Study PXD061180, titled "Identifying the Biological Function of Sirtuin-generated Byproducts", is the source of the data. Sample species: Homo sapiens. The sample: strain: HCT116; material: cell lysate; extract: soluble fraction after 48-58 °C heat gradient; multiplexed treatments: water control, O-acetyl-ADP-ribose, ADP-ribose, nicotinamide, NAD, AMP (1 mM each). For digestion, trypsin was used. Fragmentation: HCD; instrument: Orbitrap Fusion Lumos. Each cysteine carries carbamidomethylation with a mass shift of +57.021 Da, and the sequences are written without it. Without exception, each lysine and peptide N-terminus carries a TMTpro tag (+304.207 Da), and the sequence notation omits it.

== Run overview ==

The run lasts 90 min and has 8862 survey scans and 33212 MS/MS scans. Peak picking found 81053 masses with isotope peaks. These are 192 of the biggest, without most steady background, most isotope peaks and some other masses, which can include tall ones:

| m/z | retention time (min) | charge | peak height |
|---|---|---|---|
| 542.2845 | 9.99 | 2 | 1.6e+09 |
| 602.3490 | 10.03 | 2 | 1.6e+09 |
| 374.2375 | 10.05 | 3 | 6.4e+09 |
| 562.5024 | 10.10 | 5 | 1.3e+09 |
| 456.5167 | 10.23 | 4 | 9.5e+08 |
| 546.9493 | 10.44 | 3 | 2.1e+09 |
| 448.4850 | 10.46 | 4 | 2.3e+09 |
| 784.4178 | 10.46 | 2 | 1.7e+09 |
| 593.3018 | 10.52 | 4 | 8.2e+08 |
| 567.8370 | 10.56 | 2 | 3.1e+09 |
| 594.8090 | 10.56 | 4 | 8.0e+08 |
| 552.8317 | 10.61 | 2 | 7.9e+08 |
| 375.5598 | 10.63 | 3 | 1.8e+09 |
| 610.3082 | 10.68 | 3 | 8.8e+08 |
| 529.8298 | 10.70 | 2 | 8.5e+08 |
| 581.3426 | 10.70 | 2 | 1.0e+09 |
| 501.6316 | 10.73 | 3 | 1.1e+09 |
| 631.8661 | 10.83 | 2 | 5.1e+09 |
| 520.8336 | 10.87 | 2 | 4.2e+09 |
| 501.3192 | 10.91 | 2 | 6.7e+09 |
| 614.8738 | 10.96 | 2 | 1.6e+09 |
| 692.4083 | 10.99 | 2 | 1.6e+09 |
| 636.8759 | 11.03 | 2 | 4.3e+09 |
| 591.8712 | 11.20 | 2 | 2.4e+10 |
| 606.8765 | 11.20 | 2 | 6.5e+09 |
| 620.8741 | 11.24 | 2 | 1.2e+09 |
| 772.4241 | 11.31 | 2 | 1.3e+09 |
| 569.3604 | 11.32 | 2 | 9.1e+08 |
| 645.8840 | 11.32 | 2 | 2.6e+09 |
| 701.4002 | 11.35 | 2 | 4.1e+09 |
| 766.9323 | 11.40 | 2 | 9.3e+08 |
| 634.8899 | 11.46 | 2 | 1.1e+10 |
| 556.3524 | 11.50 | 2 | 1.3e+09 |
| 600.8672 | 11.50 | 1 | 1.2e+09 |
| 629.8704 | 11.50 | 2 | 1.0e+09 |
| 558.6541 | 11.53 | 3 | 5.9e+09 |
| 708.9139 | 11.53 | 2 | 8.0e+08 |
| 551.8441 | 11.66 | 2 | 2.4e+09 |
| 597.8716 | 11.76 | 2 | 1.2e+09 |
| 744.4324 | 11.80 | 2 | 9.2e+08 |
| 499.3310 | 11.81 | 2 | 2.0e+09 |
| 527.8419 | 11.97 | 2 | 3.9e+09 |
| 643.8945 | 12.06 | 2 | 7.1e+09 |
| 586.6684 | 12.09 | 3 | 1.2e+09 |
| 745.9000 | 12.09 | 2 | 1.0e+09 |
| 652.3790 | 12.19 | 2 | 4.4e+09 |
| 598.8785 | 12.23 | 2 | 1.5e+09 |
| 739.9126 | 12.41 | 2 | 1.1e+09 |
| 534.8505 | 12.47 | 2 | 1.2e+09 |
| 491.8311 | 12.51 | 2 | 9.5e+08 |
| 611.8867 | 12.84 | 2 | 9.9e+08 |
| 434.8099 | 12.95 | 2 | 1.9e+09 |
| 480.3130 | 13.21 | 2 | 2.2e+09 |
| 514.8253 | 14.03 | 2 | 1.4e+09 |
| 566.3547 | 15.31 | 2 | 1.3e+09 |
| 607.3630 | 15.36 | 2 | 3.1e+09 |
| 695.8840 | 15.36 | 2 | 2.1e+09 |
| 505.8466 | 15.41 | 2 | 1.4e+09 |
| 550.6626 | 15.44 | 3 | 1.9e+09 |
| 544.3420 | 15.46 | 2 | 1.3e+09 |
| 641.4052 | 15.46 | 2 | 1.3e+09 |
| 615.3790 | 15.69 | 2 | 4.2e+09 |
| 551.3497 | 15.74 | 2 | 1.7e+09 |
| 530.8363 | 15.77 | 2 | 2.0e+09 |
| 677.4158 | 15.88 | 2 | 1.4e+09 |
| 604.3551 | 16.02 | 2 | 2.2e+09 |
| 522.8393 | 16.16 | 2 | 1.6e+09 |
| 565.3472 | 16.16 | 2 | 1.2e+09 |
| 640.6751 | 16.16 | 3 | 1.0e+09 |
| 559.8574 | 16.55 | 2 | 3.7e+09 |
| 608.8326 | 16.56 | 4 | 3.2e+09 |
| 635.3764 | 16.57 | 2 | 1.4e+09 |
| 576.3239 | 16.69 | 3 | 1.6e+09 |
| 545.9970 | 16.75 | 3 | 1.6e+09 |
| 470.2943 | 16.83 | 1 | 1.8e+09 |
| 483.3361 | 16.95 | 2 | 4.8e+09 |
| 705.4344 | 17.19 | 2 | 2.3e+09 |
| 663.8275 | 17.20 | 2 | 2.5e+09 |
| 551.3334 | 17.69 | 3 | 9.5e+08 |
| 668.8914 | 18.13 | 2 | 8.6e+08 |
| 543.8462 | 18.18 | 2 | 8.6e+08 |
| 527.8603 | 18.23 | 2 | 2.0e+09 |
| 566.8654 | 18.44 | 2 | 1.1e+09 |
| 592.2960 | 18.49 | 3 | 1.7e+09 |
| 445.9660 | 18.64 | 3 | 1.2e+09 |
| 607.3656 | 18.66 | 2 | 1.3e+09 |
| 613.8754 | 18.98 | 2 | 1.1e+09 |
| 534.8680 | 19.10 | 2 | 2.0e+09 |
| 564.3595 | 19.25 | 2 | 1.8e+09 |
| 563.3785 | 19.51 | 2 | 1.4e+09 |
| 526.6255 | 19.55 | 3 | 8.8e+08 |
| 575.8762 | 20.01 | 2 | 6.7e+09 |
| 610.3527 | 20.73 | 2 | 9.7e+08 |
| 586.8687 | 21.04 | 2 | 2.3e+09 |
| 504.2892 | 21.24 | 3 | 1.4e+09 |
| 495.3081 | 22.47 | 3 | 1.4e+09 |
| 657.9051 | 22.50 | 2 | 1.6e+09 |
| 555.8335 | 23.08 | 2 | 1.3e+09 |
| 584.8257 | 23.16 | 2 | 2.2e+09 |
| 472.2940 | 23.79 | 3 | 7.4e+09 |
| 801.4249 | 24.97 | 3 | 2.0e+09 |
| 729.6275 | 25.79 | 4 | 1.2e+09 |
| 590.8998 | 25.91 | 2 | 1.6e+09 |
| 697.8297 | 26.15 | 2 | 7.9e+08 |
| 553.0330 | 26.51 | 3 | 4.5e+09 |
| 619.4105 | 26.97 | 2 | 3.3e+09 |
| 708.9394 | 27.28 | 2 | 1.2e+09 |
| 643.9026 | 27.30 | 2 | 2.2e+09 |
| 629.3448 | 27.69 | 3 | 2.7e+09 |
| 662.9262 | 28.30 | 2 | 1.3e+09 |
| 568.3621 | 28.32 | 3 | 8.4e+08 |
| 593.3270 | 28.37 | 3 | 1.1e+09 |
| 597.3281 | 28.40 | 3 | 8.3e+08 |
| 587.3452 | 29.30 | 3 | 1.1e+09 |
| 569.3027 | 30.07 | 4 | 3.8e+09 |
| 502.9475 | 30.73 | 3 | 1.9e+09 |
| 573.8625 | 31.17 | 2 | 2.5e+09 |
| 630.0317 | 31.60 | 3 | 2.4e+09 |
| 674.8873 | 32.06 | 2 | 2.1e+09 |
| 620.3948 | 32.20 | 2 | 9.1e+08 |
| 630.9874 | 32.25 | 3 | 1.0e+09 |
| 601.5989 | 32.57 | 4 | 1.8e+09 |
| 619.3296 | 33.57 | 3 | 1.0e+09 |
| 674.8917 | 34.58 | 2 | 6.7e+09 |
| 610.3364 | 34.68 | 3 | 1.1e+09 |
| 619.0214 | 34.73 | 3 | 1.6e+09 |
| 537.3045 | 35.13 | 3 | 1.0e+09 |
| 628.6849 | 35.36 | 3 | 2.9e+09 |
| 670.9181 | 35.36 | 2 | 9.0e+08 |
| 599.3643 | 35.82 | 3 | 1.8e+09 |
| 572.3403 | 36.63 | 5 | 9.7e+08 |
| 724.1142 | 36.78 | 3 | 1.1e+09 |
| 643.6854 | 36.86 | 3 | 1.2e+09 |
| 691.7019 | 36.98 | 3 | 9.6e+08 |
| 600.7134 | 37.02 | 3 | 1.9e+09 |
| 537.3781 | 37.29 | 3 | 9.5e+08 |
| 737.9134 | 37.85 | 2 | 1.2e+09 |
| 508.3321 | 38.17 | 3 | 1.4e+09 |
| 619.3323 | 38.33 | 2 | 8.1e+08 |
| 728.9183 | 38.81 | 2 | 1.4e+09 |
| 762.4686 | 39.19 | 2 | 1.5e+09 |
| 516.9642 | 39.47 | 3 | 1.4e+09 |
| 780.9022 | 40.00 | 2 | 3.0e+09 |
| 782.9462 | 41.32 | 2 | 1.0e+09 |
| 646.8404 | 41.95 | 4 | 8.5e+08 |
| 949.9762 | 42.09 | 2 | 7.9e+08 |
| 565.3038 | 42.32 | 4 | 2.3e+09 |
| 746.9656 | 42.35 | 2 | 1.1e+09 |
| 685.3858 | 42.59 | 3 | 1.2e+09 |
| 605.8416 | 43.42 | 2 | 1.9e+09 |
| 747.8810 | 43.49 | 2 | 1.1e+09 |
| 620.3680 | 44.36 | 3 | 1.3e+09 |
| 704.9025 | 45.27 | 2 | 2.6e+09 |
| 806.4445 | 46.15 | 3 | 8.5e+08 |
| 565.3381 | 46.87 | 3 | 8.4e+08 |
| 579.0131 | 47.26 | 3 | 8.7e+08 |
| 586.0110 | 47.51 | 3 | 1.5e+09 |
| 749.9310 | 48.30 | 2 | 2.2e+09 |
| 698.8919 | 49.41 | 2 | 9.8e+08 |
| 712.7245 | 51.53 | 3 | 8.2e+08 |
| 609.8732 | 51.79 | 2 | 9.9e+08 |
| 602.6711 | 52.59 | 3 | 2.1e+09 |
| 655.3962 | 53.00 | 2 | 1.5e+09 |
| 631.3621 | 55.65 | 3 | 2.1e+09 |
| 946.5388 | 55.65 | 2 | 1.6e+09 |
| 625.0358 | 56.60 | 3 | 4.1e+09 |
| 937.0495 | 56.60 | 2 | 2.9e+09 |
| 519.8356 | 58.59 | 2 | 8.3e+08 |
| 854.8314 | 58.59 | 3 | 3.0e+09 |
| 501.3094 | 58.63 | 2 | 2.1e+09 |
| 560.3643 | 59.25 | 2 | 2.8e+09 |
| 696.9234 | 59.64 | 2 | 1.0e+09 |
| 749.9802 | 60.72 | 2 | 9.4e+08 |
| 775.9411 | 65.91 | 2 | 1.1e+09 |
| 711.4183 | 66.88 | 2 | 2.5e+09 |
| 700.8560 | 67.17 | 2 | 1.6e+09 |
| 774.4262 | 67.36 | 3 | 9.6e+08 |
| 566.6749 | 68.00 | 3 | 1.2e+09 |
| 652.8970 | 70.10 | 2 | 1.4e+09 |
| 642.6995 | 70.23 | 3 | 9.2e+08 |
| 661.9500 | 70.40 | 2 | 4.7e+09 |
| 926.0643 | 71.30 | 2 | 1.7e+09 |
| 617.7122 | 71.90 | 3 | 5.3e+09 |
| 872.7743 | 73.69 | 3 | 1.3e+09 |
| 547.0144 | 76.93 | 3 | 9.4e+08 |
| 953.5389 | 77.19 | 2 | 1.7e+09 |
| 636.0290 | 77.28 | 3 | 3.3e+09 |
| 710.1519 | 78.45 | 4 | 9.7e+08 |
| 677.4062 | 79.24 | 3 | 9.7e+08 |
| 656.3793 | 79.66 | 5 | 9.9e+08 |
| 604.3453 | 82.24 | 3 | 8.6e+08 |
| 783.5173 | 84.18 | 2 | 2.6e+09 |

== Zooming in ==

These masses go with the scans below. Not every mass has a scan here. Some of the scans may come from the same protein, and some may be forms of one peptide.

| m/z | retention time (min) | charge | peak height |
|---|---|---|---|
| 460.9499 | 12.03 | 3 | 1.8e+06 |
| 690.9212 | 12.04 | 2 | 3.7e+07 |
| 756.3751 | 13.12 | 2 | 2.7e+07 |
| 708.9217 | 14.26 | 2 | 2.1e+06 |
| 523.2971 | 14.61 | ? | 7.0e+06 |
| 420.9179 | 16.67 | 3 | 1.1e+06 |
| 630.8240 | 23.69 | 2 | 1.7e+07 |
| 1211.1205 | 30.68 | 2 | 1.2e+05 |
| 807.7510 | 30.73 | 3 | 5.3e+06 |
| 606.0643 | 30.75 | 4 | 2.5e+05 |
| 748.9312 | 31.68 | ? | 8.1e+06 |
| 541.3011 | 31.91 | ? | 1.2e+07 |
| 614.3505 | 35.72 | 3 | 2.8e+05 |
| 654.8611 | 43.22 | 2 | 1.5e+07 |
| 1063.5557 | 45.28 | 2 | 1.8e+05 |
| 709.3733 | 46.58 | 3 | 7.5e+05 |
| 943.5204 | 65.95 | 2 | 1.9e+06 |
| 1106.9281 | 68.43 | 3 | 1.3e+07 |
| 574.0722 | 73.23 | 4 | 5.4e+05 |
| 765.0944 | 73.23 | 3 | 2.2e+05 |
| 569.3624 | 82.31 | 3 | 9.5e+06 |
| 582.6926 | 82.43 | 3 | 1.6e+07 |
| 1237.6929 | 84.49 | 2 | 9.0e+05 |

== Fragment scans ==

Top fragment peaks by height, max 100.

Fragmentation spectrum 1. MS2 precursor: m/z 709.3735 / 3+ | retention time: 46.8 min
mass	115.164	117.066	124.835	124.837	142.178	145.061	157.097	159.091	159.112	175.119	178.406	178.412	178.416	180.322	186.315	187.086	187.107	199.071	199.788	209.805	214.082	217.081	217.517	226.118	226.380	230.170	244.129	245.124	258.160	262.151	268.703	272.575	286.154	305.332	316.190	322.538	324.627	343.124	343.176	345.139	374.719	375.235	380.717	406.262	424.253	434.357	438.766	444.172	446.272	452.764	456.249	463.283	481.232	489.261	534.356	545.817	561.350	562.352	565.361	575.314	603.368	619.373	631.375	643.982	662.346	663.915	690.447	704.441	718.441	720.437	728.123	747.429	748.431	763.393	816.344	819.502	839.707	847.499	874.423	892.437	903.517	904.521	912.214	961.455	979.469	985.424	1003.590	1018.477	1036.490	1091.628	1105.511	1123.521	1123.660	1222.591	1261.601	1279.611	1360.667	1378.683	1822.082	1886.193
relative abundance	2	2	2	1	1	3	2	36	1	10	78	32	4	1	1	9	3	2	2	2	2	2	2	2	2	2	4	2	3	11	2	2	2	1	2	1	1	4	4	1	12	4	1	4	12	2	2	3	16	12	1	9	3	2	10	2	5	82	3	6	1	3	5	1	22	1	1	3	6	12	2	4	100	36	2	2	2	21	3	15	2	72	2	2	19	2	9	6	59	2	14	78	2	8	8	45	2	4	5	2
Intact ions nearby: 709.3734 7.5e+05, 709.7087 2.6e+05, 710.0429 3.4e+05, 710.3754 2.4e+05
Peak assignments: 175.12 y1+ +R, 262.15 y2+ +S, 375.24 y3+ +L, 446.27 y4+ +A, 575.31 y5+ +E, 662.35 y6+ +S, 763.39 y7+ +T, 892.44 y8+ +E, 979.47 y9+ +S, 1036.49 y10+ +G, 1123.52 y11+ +S, 1222.59 y12+ +V, 1279.61 y13+ +G, 1378.68 y14+ +V, 406.26 b1+ +T, 463.28 b2+ +G, 562.35 b3+ +V, 748.43 b4+ +W, 847.50 b5+ +V, 904.52 b6+ +G, 1003.59 b7+ +V, 245.12 y2-NH3+, 874.42 y8-H2O+, 961.46 y9-H2O+, 481.23 y9-H2O++, 1018.48 y10-H2O+, 1105.51 y11-H2O+, 1261.60 y13-H2O+, 1360.67 y14-H2O+, 534.36 a3+, 720.44 a4+, 819.50 a5+, 117.07 internal SG-CO, 145.06 internal SG, 157.10 internal GV, 159.11 internal VS-CO, 187.11 internal VS, 199.07 internal SE-H2O, 217.08 internal SE, 226.12 internal GVS-H2O, 244.13 internal GVS, 258.16 internal VW-CO, 286.15 internal VW, 343.18 internal GVW, 159.09 immonium W
Sequence: TGVWVGVSGSETSEALSR
Probability: 99%
From: Fatty acid synthase (FASN, P49327)

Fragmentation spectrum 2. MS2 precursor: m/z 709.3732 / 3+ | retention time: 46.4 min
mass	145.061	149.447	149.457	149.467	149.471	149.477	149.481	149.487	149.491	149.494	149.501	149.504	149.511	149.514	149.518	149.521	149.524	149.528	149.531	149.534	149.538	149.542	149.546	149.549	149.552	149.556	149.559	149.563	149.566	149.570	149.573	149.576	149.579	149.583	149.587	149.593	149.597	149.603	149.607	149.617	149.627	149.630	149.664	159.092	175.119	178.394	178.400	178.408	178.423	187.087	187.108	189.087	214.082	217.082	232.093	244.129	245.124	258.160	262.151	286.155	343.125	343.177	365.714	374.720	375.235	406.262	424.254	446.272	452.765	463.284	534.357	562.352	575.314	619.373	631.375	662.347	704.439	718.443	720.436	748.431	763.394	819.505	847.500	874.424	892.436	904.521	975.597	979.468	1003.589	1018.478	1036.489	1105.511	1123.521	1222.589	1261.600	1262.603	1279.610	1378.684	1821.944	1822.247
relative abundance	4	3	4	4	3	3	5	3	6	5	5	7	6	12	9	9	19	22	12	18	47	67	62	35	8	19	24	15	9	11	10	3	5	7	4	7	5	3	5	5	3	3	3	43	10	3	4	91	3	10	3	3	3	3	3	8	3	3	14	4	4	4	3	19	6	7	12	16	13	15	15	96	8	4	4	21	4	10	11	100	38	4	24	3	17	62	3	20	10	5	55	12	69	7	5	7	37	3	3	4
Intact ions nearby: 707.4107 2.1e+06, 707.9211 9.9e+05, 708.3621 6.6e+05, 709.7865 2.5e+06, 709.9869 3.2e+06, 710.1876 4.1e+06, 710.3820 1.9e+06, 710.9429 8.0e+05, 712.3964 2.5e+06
The same precursor as scan 1 and at about the same time. Recurring here: scan 1's y7+, y8+, y9+, y10+, y11+, y12+, y13+ and y14+.
Peak assignments: 175.12 y1+ +R, 262.15 y2+ +S, 375.24 y3+ +L, 446.27 y4+ +A, 575.31 y5+ +E, 662.35 y6+ +S, 763.39 y7+ +T, 892.44 y8+ +E, 979.47 y9+ +S, 1036.49 y10+ +G, 1123.52 y11+ +S, 1222.59 y12+ +V, 1279.61 y13+ +G, 1378.68 y14+ +V, 406.26 b1+ +T, 463.28 b2+ +G, 562.35 b3+ +V, 748.43 b4+ +W, 847.50 b5+ +V, 904.52 b6+ +G, 1003.59 b7+ +V, 245.12 y2-NH3+, 874.42 y8-H2O+, 1018.48 y10-H2O+, 1105.51 y11-H2O+, 1261.60 y13-H2O+, 534.36 a3+, 720.44 a4+, 819.51 a5+, 975.60 a7+, 145.06 internal SG, 187.11 internal VS, 189.09 internal TS, 214.08 internal SGS-H2O, 217.08 internal SE, 232.09 internal SGS, 244.13 internal GVS, 258.16 internal VW-CO, 286.16 internal VW, 343.18 internal GVW, 159.09 immonium W, 1262.60 y13-H2O+ iso1
Sequence: TGVWVGVSGSETSEALSR
Probability: 99%
From: Fatty acid synthase (FASN, P49327)

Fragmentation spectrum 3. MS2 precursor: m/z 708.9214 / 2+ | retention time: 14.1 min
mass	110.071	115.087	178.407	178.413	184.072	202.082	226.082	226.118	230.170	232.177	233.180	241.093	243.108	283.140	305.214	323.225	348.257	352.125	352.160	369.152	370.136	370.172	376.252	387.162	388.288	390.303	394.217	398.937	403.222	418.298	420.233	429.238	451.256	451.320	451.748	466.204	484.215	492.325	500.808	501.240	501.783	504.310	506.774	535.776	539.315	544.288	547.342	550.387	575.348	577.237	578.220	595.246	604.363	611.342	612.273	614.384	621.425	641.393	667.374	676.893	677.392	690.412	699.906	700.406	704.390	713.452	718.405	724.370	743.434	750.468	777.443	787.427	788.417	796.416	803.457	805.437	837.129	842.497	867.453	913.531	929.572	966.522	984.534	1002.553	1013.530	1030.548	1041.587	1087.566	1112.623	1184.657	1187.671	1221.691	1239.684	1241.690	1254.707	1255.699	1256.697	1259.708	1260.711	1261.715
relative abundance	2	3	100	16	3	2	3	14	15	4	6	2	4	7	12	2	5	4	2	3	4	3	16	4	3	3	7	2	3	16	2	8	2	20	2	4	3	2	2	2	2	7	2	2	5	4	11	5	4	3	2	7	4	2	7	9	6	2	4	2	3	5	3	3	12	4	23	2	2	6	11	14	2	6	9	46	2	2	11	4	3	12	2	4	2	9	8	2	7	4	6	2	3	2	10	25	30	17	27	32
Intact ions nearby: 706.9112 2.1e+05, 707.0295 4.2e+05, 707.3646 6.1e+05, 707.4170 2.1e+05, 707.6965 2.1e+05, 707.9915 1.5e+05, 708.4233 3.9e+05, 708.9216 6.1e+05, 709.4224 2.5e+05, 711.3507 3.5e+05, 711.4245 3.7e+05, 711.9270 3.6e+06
Peak assignments: 451.32 y1+ +K, 614.38 y2+ +Y, 713.45 y3+ +V, 842.50 y4+ +E, 913.53 y5+ +A, 1041.59 y6+ +Q, 376.25 b1+ +A, 504.31 b2+ +Q, 575.35 b3+ +A, 704.39 b4+ +E, 803.46 b5+ +V, 966.52 b6+ +Y, 348.26 a1+, 700.41 precursor-NH3++, 305.21 tag ion
Sequence: AQAEVYK
Probability: 99%
From: Fatty acid synthase (FASN, P49327)

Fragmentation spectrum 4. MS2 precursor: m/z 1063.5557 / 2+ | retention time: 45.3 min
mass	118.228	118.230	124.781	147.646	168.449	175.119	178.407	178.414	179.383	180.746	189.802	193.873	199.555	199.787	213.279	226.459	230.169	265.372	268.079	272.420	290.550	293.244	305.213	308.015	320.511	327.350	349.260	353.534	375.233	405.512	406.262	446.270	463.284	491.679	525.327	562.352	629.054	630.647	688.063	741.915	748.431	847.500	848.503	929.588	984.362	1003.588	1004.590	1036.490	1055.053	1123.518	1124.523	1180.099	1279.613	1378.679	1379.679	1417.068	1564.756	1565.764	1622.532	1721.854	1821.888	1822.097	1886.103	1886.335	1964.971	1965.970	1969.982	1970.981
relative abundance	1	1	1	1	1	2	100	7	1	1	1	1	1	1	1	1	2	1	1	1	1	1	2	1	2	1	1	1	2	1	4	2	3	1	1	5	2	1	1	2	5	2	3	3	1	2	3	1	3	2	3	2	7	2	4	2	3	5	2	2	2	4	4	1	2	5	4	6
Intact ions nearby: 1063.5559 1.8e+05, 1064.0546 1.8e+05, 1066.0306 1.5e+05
The same neutral mass as scan 2, in a different charge state. Shared peaks include scan 2's b7+, y1+, y3+, y4+, y10+, y11+, y13+ and y14+.
Peak assignments: 175.12 y1+ +R, 375.23 y3+ +LS, 446.27 y4+ +A, 1036.49 y10+, 1123.52 y11+ +S, 1279.61 y13+ +GV, 1378.68 y14+ +V, 1564.76 y15+ +W, 406.26 b1+ +T, 463.28 b2+ +G, 562.35 b3+ +V, 748.43 b4+ +W, 847.50 b5+ +V, 1003.59 b7+ +GV, 305.21 tag ion, 1124.52 y11+ iso1, 1565.76 y15+ iso1
Sequence: TGVWVGVSGSETSEALSR
Probability: 99%
From: Fatty acid synthase (FASN, P49327)

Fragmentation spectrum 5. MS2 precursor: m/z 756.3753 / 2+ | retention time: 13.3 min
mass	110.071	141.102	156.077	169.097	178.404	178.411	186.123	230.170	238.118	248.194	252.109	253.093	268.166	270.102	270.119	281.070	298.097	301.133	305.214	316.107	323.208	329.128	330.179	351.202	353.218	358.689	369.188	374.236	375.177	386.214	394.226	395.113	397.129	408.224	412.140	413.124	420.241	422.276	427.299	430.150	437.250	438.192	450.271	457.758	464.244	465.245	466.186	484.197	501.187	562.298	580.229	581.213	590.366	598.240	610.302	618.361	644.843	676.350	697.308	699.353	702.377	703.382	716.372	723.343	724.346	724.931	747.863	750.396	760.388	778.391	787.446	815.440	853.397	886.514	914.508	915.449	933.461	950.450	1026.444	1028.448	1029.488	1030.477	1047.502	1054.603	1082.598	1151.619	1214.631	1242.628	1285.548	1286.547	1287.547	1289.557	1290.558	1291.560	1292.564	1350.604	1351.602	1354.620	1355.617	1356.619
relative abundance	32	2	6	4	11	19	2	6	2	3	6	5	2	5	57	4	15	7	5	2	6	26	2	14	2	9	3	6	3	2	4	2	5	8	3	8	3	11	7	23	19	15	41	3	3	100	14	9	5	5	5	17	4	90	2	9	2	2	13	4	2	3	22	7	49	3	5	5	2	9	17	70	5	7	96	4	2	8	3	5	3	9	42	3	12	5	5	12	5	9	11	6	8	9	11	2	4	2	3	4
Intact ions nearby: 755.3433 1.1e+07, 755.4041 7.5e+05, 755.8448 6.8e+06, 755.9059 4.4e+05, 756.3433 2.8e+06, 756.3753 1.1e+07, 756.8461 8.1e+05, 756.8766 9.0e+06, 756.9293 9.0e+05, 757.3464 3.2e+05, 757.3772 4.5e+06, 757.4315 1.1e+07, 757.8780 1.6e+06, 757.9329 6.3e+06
Peak assignments: 270.12 y2+ +HN, 430.15 y3+ +C, 501.19 y4+ +A, 598.24 y5+ +P, 697.31 y6+ +V, 853.40 y8+ +GV, 950.45 y9+ +P, 1047.50 y10+ +P, 465.25 b1+ +C, 562.30 b2+ +P, 716.37 b4+ +PG, 815.44 b5+ +V, 914.51 b6+ +V, 1082.60 b8+ +PA, 1242.63 b9+ +C, 252.11 y2-H2O+, 253.09 y2-NH3+, 412.14 y3-H2O+, 413.12 y3-NH3+, 581.21 y5-NH3+, 1030.48 y10-NH3+, 437.25 a1+, 787.45 a5+, 886.51 a6+, 1054.60 a8+, 1214.63 a9+, 747.86 precursor-NH3++, 141.10 internal PA-CO, 169.10 internal PA, 268.17 internal VPA, 270.10 internal CH-CO, 298.10 internal CH, 329.13 internal PAC, 351.20 internal PPGV, 353.22 internal PGVV, 450.27 internal PPGVV, 466.19 internal PACH, 110.07 immonium H, 305.21 tag ion
Sequence: CPPGVVPACHN
Probability: 99%
From: Fatty acid synthase (FASN, P49327)

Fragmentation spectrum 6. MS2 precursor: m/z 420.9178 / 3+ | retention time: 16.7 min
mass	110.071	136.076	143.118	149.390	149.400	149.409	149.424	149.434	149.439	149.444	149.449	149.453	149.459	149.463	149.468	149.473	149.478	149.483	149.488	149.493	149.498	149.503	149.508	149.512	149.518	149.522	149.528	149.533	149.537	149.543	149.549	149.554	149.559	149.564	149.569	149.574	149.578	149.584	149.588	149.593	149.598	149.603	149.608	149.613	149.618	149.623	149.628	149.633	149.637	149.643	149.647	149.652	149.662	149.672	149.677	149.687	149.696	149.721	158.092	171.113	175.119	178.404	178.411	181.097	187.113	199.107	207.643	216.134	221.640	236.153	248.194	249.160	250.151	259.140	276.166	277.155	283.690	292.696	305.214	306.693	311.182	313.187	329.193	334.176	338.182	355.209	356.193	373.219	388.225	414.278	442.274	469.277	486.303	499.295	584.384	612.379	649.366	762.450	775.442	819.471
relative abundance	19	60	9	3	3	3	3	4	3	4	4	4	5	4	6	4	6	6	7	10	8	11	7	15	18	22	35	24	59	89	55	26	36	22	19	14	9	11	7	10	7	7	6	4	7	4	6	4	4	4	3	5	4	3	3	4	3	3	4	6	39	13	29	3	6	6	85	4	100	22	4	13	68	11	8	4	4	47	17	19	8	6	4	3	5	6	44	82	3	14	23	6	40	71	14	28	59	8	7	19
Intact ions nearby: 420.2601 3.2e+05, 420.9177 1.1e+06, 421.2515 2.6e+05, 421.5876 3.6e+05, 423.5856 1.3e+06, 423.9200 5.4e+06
Peak assignments: 175.12 y1+ +R, 276.17 y2+ +T, 373.22 y3+ +P, 187.11 y3++, 486.30 y4+ +L, 649.37 y5+ +Y, 762.45 y6+ +L, 819.47 y7+ +G, 442.27 b1+ +H, 221.64 b1++, 499.30 b2+ +G, 250.15 b2++, 612.38 b3+ +L, 306.69 b3++, 775.44 b4+ +Y, 388.23 b4++, 158.09 y1-NH3+, 259.14 y2-NH3+, 355.21 y3-H2O+, 356.19 y3-NH3+, 469.28 y4-NH3+, 414.28 a1+, 584.38 a3+, 143.12 internal GL-CO, 171.11 internal GL, 181.10 internal PT-H2O, 199.11 internal PT, 249.16 internal LY-CO, 277.16 internal LY, 334.18 internal GLY, 110.07 immonium H, 136.08 immonium Y, 305.21 tag ion
Sequence: HGLYLPTR
Probability: 99%
From: Fatty acid synthase (FASN, P49327)

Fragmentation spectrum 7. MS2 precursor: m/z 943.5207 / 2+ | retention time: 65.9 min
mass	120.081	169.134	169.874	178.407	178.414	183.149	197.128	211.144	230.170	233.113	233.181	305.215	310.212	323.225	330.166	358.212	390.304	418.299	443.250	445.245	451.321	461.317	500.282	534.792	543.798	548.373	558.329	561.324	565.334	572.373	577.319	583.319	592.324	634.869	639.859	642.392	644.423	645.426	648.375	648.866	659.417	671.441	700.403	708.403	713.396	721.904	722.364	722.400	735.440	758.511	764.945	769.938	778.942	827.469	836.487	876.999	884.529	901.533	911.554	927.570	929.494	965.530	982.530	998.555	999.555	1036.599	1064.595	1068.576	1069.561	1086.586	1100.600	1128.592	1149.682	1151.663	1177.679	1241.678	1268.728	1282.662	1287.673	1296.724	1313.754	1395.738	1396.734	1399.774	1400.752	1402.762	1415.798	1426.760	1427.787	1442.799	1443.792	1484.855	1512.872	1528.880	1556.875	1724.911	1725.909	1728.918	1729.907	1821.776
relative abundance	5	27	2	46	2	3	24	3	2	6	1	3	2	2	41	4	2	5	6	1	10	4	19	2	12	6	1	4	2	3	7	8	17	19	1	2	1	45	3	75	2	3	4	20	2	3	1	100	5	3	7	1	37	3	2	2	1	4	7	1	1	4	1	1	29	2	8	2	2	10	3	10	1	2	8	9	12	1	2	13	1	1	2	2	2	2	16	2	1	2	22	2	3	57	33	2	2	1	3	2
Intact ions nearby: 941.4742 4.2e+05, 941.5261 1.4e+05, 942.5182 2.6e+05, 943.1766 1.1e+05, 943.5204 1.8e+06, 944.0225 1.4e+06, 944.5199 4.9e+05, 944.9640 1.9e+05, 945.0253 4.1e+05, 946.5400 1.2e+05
Peak assignments: 233.11 y2+ +VD, 330.17 y3+ +P, 443.25 y4+ +L, 461.32 b1+ +R, 659.42 b3+ +PT, 884.53 b5+ +PQ, 999.56 b6+ +D, 1086.59 b7+ +S, 543.80 b7++, 592.32 b8++ +P, 1296.72 b9+ +I, 648.87 b9++, 1443.79 b10+ +F, 722.40 b10++, 1556.88 b11+ +L, 778.94 b11++, 827.47 b12++ +P, 877.00 b13++ +V, 642.39 b3-NH3+, 982.53 b6-NH3+, 1068.58 b7-H2O+, 1069.56 b7-NH3+, 534.79 b7-H2O++, 583.32 b8-H2O++, 639.86 b9-H2O++, 1426.76 b10-NH3+, 713.40 b10-H2O++, 769.94 b11-H2O++, 1268.73 a9+, 1415.80 a10+, 1528.88 a11+, 169.13 internal PV-CO, 183.15 internal PI-CO, 197.13 internal PV, 211.14 internal PI, 310.21 internal LPV, 358.21 internal PIF, 445.25 internal SPIF, 120.08 immonium F, 305.22 tag ion
Sequence: RPTPQDSPIFLPVD
Probability: 99%
From: Fatty acid synthase (FASN, P49327)

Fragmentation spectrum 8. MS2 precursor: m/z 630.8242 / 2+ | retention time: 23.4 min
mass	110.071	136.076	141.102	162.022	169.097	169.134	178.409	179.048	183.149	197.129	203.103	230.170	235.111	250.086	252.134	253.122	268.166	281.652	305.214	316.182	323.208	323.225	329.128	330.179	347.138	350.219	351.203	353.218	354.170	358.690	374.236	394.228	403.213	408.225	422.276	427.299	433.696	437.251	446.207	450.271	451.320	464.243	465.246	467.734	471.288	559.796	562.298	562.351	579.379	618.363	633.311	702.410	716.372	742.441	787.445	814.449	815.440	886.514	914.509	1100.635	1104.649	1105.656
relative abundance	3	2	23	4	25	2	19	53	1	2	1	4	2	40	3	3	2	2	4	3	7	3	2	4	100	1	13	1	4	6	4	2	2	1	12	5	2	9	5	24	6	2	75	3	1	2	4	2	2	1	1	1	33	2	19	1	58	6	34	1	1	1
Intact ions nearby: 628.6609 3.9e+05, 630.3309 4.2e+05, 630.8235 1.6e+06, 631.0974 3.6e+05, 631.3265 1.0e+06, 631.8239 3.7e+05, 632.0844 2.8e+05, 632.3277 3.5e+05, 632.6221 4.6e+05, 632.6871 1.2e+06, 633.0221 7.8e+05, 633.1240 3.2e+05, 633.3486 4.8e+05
Against scan 5, the neutral mass is about 251.10 Da lighter. The peaks in common include that scan's b1+, b2+, b4+, b5+ and b6+. Shifted by that mass: scan 5's y3+ to 179.05 (y1+ here), y4+ to 250.09 (y2+ here), y5+ to 347.14 (y3+ here), y6+ to 446.21 (y4+ here).
Peak assignments: 179.05 y1+ +C, 250.09 y2+ +A, 347.14 y3+ +P, 446.21 y4+ +V, 465.25 b1+ +C, 562.30 b2+ +P, 716.37 b4+ +PG, 815.44 b5+ +V, 914.51 b6+ +V, 329.13 y3-H2O+, 437.25 a1+, 787.45 a5+, 886.51 a6+, 141.10 internal PA-CO, 169.10 internal PA, 169.13 internal VP-CO, 197.13 internal VP, 252.13 internal PPG, 268.17 internal VPA, 351.20 internal PPGV, 353.22 internal PGVV, 450.27 internal PPGVV, 305.21 tag ion
Sequence: CPPGVVPAC
Probability: 99%
From: Fatty acid synthase (FASN, P49327)

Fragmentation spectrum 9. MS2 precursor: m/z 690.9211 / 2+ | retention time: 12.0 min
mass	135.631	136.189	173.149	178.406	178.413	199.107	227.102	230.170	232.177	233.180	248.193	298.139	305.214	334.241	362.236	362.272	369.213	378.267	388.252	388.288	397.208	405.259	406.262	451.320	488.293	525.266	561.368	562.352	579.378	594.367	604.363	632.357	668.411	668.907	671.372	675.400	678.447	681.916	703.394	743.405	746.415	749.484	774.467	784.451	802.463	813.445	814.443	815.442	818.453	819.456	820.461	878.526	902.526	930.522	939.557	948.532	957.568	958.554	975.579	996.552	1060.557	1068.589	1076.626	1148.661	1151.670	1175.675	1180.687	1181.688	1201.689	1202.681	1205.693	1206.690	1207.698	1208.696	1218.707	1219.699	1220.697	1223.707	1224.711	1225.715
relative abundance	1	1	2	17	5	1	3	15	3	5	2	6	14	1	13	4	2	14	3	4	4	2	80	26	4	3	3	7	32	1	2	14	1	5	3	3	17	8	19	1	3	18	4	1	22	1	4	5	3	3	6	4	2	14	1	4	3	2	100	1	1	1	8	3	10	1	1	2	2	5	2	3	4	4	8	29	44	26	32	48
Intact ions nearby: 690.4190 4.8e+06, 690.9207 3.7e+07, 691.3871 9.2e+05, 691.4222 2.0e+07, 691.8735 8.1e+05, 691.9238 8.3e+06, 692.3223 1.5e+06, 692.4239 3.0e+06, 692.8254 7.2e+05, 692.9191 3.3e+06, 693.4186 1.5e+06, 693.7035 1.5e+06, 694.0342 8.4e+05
Peak assignments: 451.32 y1+ +K, 579.38 y2+ +Q, 678.45 y3+ +V, 749.48 y4+ +A, 878.53 y5+ +E, 975.58 y6+ +P, 488.29 y6++, 406.26 b1+ +T, 632.36 b3+ +PE, 703.39 b4+ +A, 802.46 b5+ +V, 930.52 b6+ +Q, 561.37 y2-H2O+, 562.35 y2-NH3+, 957.57 y6-H2O+, 958.55 y6-NH3+, 784.45 b5-H2O+, 378.27 a1+, 604.36 a3+, 675.40 a4+, 774.47 a5+, 902.53 a6+, 681.92 precursor-H2O++, 199.11 internal PE-CO, 227.10 internal PE, 298.14 internal PEA, 397.21 internal PEAV, 525.27 internal PEAVQ, 305.21 tag ion
Sequence: TPEAVQK
Probability: 99%
From: Fatty acid synthase (FASN, P49327)

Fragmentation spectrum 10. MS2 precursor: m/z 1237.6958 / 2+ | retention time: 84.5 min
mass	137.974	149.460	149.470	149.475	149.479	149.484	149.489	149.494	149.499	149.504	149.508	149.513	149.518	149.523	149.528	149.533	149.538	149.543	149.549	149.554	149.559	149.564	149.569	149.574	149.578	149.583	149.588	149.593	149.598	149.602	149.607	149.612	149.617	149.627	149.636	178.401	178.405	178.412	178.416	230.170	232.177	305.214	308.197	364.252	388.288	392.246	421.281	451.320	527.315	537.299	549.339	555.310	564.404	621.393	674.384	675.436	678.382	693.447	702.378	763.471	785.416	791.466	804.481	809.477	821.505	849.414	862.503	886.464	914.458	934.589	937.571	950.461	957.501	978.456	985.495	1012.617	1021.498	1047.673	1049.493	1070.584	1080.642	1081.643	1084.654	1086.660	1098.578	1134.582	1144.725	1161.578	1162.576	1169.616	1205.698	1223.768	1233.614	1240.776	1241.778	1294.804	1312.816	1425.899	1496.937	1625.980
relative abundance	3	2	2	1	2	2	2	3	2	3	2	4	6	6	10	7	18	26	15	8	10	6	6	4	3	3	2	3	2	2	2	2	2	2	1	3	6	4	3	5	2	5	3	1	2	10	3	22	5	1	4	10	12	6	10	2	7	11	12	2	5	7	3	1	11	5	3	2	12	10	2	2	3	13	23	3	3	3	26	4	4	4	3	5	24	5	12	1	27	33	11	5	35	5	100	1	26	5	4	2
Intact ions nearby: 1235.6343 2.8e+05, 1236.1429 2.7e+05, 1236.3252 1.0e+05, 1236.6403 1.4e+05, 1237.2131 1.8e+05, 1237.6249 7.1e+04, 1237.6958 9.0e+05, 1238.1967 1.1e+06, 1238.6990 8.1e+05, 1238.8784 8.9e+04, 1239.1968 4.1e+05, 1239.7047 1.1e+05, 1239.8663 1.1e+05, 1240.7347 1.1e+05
Peak assignments: 451.32 y1+ +K, 564.40 y2+ +L, 693.45 y3+ +E, 821.51 y4+ +Q, 934.59 y5+ +L, 1047.67 y6+ +L, 1144.73 y7+ +P, 1241.78 y8+ +P, 621.39 y8++, 1312.82 y9+ +A, 1425.90 y10+ +I, 1496.94 y11+ +A, 1625.98 y12+ +E, 392.25 b1+ +S, 555.31 b2+ +Y, 702.38 b3+ +F, 849.41 b4+ +M[+15.9949], 978.46 b5+ +E, 1049.49 b6+ +A, 1162.58 b7+ +I, 1233.61 b8+ +A, 675.44 y3-H2O+, 804.48 y4-NH3+, 1223.77 y8-H2O+, 1294.80 y9-H2O+, 537.30 b2-H2O+, 785.42 b4-CH4SO+, 914.46 b5-CH4SO+, 985.50 b6-CH4SO+, 1098.58 b7-CH4SO+, 1169.62 b8-CH4SO+, 364.25 a1+, 527.32 a2+, 674.38 a3+, 950.46 a5+, 1021.50 a6+, 1134.58 a7+, 1205.70 precursor-CH4SO++, 308.20 internal PPL, 421.28 internal PPLL, 549.34 internal PPLLQ, 678.38 internal PPLLQE, 305.21 tag ion
Sequence: SYFM[+15.9949]EAIAPPLLQELK
Probability: 99%
From: Fatty acid synthase (FASN, P49327)

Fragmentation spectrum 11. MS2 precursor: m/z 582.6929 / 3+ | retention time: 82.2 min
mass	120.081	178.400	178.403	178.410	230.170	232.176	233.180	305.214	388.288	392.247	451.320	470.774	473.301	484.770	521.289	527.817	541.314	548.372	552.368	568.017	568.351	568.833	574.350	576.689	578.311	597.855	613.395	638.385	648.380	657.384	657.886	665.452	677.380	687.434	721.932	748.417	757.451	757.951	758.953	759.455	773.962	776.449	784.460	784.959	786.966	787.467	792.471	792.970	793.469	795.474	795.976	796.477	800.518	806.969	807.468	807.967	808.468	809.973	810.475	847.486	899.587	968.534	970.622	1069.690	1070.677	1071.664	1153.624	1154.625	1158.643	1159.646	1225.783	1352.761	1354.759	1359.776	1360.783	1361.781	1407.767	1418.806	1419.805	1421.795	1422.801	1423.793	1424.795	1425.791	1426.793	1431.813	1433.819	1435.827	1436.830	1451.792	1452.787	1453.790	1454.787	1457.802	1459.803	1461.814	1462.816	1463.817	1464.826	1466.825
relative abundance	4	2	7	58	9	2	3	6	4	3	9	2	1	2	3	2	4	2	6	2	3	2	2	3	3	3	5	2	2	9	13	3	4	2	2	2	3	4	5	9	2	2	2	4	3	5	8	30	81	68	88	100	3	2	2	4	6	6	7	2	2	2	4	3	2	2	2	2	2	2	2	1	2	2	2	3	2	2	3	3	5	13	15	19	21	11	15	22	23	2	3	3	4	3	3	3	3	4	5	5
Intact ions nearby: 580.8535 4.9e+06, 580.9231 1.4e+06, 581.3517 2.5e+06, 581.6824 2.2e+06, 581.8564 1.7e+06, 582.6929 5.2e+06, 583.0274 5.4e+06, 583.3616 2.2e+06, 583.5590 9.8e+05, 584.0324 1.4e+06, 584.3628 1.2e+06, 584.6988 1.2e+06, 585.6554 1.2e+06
Peak assignments: nothing assigned
Sequence: no confident match

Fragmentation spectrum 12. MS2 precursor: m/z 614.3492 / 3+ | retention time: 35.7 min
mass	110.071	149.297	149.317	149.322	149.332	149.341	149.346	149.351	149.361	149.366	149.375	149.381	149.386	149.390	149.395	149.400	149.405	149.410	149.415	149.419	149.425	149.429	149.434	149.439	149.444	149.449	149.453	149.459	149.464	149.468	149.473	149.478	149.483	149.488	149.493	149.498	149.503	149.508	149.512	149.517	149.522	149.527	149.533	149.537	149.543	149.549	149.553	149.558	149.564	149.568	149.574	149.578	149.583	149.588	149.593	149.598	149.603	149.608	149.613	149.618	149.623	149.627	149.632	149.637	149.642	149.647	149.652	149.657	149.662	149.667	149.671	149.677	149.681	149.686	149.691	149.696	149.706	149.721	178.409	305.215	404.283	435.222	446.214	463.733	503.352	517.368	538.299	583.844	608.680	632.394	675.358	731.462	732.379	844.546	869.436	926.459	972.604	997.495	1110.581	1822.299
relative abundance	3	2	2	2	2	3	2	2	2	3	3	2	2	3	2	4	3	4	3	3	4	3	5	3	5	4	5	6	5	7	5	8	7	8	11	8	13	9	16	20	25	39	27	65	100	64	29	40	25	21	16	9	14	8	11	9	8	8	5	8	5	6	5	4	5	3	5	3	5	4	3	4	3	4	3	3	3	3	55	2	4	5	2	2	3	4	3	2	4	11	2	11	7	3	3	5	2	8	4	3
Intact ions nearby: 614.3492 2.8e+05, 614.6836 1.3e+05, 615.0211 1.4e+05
Peak assignments: 538.30 y4+, 675.36 y5+ +H, 732.38 y6+ +G, 869.44 y7+ +H, 435.22 y7++, 926.46 y8+ +G, 463.73 y8++, 997.50 y9+ +A, 1110.58 y10+ +L, 404.28 b1+ +V, 503.35 b2+ +V, 632.39 b3+ +E, 731.46 b4+ +V, 844.55 b5+ +L, 972.60 b7+ +AG, 583.84 b9++ +HG, 608.68 precursor-NH3+++, 110.07 immonium H, 305.22 tag ion
Sequence: VVEVLAGHGHLYSR
Probability: 90%
From: Fatty acid synthase (FASN, P49327)

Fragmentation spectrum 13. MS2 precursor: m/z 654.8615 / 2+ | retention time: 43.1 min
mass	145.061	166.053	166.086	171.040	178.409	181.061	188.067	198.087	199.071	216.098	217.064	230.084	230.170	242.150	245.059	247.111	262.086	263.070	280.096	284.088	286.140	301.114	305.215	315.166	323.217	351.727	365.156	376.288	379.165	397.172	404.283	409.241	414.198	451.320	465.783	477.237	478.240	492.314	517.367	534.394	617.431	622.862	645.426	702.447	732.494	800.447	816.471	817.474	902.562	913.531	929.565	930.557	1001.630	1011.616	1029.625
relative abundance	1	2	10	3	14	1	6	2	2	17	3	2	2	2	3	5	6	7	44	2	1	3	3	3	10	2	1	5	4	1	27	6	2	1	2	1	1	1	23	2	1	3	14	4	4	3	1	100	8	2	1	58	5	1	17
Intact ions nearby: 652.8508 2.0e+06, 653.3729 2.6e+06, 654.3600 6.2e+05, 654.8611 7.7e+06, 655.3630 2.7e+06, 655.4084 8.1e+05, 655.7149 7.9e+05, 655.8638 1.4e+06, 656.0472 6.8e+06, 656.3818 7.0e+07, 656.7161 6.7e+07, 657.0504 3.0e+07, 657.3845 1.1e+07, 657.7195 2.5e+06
Peak assignments: 280.10 y2+ +M[+15.9949]N, 379.17 y3+ +V, 404.28 b1+ +V, 517.37 b2+ +L, 645.43 b3+ +Q, 702.45 b4+ +G, 817.47 b5+ +D, 930.56 b6+ +L, 1029.63 b7+ +V, 216.10 y2-CH4SO+, 262.09 y2-H2O+, 263.07 y2-NH3+, 315.17 y3-CH4SO+, 800.45 b5-NH3+, 913.53 b6-NH3+, 1011.62 b7-H2O+, 376.29 a1+, 617.43 a3+, 902.56 a6+, 1001.63 a7+, 622.86 precursor-CH4SO++, 242.15 internal LQ, 247.11 internal VM[+15.9949], 286.14 internal GDL, 301.11 internal QGD, 414.20 internal LQGD, 305.22 tag ion
Sequence: VLQGDLVM[+15.9949]N
Probability: 99%
From: Fatty acid synthase (FASN, P49327)

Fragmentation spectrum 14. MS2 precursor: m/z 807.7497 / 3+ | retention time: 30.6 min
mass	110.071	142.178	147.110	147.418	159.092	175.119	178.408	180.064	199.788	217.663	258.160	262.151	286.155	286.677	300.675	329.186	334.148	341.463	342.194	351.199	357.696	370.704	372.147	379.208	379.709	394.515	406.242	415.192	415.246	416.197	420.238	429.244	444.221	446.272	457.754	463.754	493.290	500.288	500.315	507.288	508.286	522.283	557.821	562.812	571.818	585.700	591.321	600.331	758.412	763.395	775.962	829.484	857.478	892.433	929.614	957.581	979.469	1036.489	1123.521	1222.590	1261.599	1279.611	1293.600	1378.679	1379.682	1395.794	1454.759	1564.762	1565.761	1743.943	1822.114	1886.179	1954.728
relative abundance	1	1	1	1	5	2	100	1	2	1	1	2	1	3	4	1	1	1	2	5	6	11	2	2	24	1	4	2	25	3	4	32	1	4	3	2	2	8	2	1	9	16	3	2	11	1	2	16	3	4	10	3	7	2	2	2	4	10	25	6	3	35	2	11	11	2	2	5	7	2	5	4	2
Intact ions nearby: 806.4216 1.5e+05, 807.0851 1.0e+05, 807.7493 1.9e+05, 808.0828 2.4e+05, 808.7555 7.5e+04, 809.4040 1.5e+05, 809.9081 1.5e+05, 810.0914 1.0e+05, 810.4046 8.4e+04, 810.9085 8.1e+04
Compared with scan 1, this peptide measures about 295.13 Da heavier. Shared peaks include scan 1's y7+, y8+, y9+, y10+, y11+, y12+, y13+ and y14+. Moved by the same mass: scan 1's b2+ to 758.41 (b5+ here), b3+ to 857.48 (b6+ here).
Peak assignments: 175.12 y1+ +R, 262.15 y2+ +S, 446.27 y4+ +AL, 763.40 y7+ +TSE, 892.43 y8+ +E, 979.47 y9+ +S, 1036.49 y10+ +G, 1123.52 y11+ +S, 1222.59 y12+ +V, 1279.61 y13+ +G, 1378.68 y14+ +V, 1564.76 y15+ +W, 300.68 b3++ +GTH, 351.20 b4++ +T, 758.41 b5+ +G, 379.71 b5++, 857.48 b6+ +V, 429.24 b6++, 522.28 b7++ +W, 571.82 b8++ +V, 1261.60 y13-H2O+, 342.19 b4-H2O++, 370.70 b5-H2O++, 420.24 b6-H2O++, 562.81 b8-H2O++, 591.32 b9-H2O++, 829.48 a6+, 258.16 internal VW-CO, 286.16 internal VW, 444.22 internal TGVW, 110.07 immonium H, 159.09 immonium W, 1379.68 y14+ iso1, 1565.76 y15+ iso1
Sequence: GTHTGVWVGVSGSETSEALSR
Probability: 99%
From: Fatty acid synthase (FASN, P49327)

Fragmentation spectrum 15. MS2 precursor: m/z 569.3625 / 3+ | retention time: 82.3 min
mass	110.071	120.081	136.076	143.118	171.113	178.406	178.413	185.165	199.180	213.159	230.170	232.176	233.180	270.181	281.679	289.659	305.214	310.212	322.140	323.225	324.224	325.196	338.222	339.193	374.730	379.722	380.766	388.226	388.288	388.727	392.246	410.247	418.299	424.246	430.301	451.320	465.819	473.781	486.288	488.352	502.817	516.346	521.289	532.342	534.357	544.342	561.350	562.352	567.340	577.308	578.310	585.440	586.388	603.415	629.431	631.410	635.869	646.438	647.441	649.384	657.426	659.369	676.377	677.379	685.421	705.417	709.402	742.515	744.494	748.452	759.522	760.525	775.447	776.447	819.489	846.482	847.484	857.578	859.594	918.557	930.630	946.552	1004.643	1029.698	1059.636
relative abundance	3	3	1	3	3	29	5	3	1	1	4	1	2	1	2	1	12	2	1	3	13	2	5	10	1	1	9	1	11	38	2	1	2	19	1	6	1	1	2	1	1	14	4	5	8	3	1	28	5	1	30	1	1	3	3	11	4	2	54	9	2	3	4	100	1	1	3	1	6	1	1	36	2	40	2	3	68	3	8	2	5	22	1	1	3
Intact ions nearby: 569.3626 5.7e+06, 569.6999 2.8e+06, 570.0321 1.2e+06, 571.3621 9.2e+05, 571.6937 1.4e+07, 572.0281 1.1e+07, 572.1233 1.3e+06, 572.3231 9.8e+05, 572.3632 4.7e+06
Peak assignments: 451.32 y1+ +K, 534.36 y2+ +T[-18.0106], 647.44 y3+ +L, 324.22 y3++, 760.53 y4+ +L, 380.77 y4++, 859.59 y5+ +V, 430.30 y5++, 930.63 y6+ +A, 465.82 y6++, 1029.70 y7+ +V, 392.25 b1+ +S, 521.29 b2+ +E, 578.31 b3+ +G, 677.38 b4+ +V, 776.45 b5+ +V, 847.48 b6+ +A, 946.55 b7+ +V, 1059.64 b8+ +L, 516.35 y2-H2O+, 629.43 y3-H2O+, 742.52 y4-H2O+, 659.37 b4-H2O+, 649.38 a4+, 748.45 a5+, 819.49 a6+, 918.56 a7+, 143.12 internal VA-CO, 171.11 internal VA, 185.17 internal VL-CO, 213.16 internal VL, 270.18 internal VVA, 310.21 internal LLT[-18.0106], 305.21 tag ion
Sequence: SEGVVAVLLT[-18.0106]K
Probability: 90%
From: Fatty acid synthase (FASN, P49327)

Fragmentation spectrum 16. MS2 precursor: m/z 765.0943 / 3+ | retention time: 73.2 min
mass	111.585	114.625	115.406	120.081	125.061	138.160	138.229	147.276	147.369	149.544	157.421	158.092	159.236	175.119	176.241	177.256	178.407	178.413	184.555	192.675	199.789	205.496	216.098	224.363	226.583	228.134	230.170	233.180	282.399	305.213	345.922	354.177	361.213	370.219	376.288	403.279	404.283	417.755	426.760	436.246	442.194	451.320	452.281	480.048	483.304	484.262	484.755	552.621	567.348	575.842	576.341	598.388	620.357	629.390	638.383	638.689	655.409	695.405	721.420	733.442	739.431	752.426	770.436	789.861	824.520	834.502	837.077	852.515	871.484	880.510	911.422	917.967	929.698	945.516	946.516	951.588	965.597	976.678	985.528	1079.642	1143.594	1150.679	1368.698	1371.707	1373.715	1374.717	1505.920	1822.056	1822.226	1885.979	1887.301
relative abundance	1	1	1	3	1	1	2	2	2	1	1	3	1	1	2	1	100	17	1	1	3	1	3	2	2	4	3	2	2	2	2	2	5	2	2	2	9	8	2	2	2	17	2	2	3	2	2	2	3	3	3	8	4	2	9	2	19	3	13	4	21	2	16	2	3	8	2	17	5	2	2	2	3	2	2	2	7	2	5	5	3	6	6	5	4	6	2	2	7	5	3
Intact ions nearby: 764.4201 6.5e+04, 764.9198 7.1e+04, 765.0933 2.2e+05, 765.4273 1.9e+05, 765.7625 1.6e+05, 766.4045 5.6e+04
Peak assignments: 451.32 y1+ +K, 598.39 y2+ +F, 655.41 y3+ +G, 770.44 y4+ +D, 871.48 y5+ +T, 436.25 y5++, 985.53 y6+ +N, 1143.59 y8+ +GT, 404.28 b1+ +V, 567.35 b2+ +Y, 638.38 b3+ +A, 739.43 b4+ +T, 852.52 b5+ +I, 965.60 b6+ +L, 1079.64 b7+ +N, 1150.68 b8+ +A, 752.43 y4-H2O+, 484.26 y6-H2O++, 484.76 y6-NH3++, 721.42 b4-H2O+, 834.50 b5-H2O+, 376.29 a1+, 824.52 a5+, 216.10 internal TN, 228.13 internal LN, 120.08 immonium F, 305.21 tag ion
Sequence: VYATILNAGTNTDGFK
Probability: 99%
From: Fatty acid synthase (FASN, P49327)

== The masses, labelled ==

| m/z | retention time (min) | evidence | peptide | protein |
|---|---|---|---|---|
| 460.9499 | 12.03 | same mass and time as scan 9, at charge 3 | TPEAVQK | FASN |
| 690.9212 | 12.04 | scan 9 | TPEAVQK | FASN |
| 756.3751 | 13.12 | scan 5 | CPPGVVPACHN | FASN |
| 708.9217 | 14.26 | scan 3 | AQAEVYK | FASN |
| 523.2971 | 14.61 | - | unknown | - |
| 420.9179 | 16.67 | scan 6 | HGLYLPTR | FASN |
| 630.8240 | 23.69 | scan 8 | CPPGVVPAC | FASN |
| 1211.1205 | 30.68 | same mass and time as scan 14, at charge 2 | GTHTGVWVGVSGSETSEALSR | FASN |
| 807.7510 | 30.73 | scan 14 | GTHTGVWVGVSGSETSEALSR | FASN |
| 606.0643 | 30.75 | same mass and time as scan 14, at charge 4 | GTHTGVWVGVSGSETSEALSR | FASN |
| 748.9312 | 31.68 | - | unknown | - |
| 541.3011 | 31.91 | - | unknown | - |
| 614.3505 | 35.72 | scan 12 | VVEVLAGHGHLYSR | FASN |
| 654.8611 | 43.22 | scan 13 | VLQGDLVM[+15.9949]N | FASN |
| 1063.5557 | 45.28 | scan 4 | TGVWVGVSGSETSEALSR | FASN |
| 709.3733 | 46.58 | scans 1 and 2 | TGVWVGVSGSETSEALSR | FASN |
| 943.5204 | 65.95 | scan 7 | RPTPQDSPIFLPVD | FASN |
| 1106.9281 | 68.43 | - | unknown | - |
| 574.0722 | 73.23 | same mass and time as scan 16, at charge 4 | VYATILNAGTNTDGFK | FASN |
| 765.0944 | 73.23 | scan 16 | VYATILNAGTNTDGFK | FASN |
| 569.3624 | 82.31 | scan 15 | SEGVVAVLLT[-18.0106]K | FASN |
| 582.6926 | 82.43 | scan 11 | unknown | - |
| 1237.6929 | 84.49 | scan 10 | SYFM[+15.9949]EAIAPPLLQELK | FASN |

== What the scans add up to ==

- Scans 1, 2, 3, 4, 5, 6, 7, 8, 9, 10, 12, 13, 14, 15 and 16: 13 peptides of Fatty acid synthase (FASN, P49327). These scans cover residues 102-122, 225-235, 242-257, 430-436, 634-644, 684-699, 986-992, 1044-1051, 1242-1255, 1405-1418 and 1496-1504 of its 2511 residues.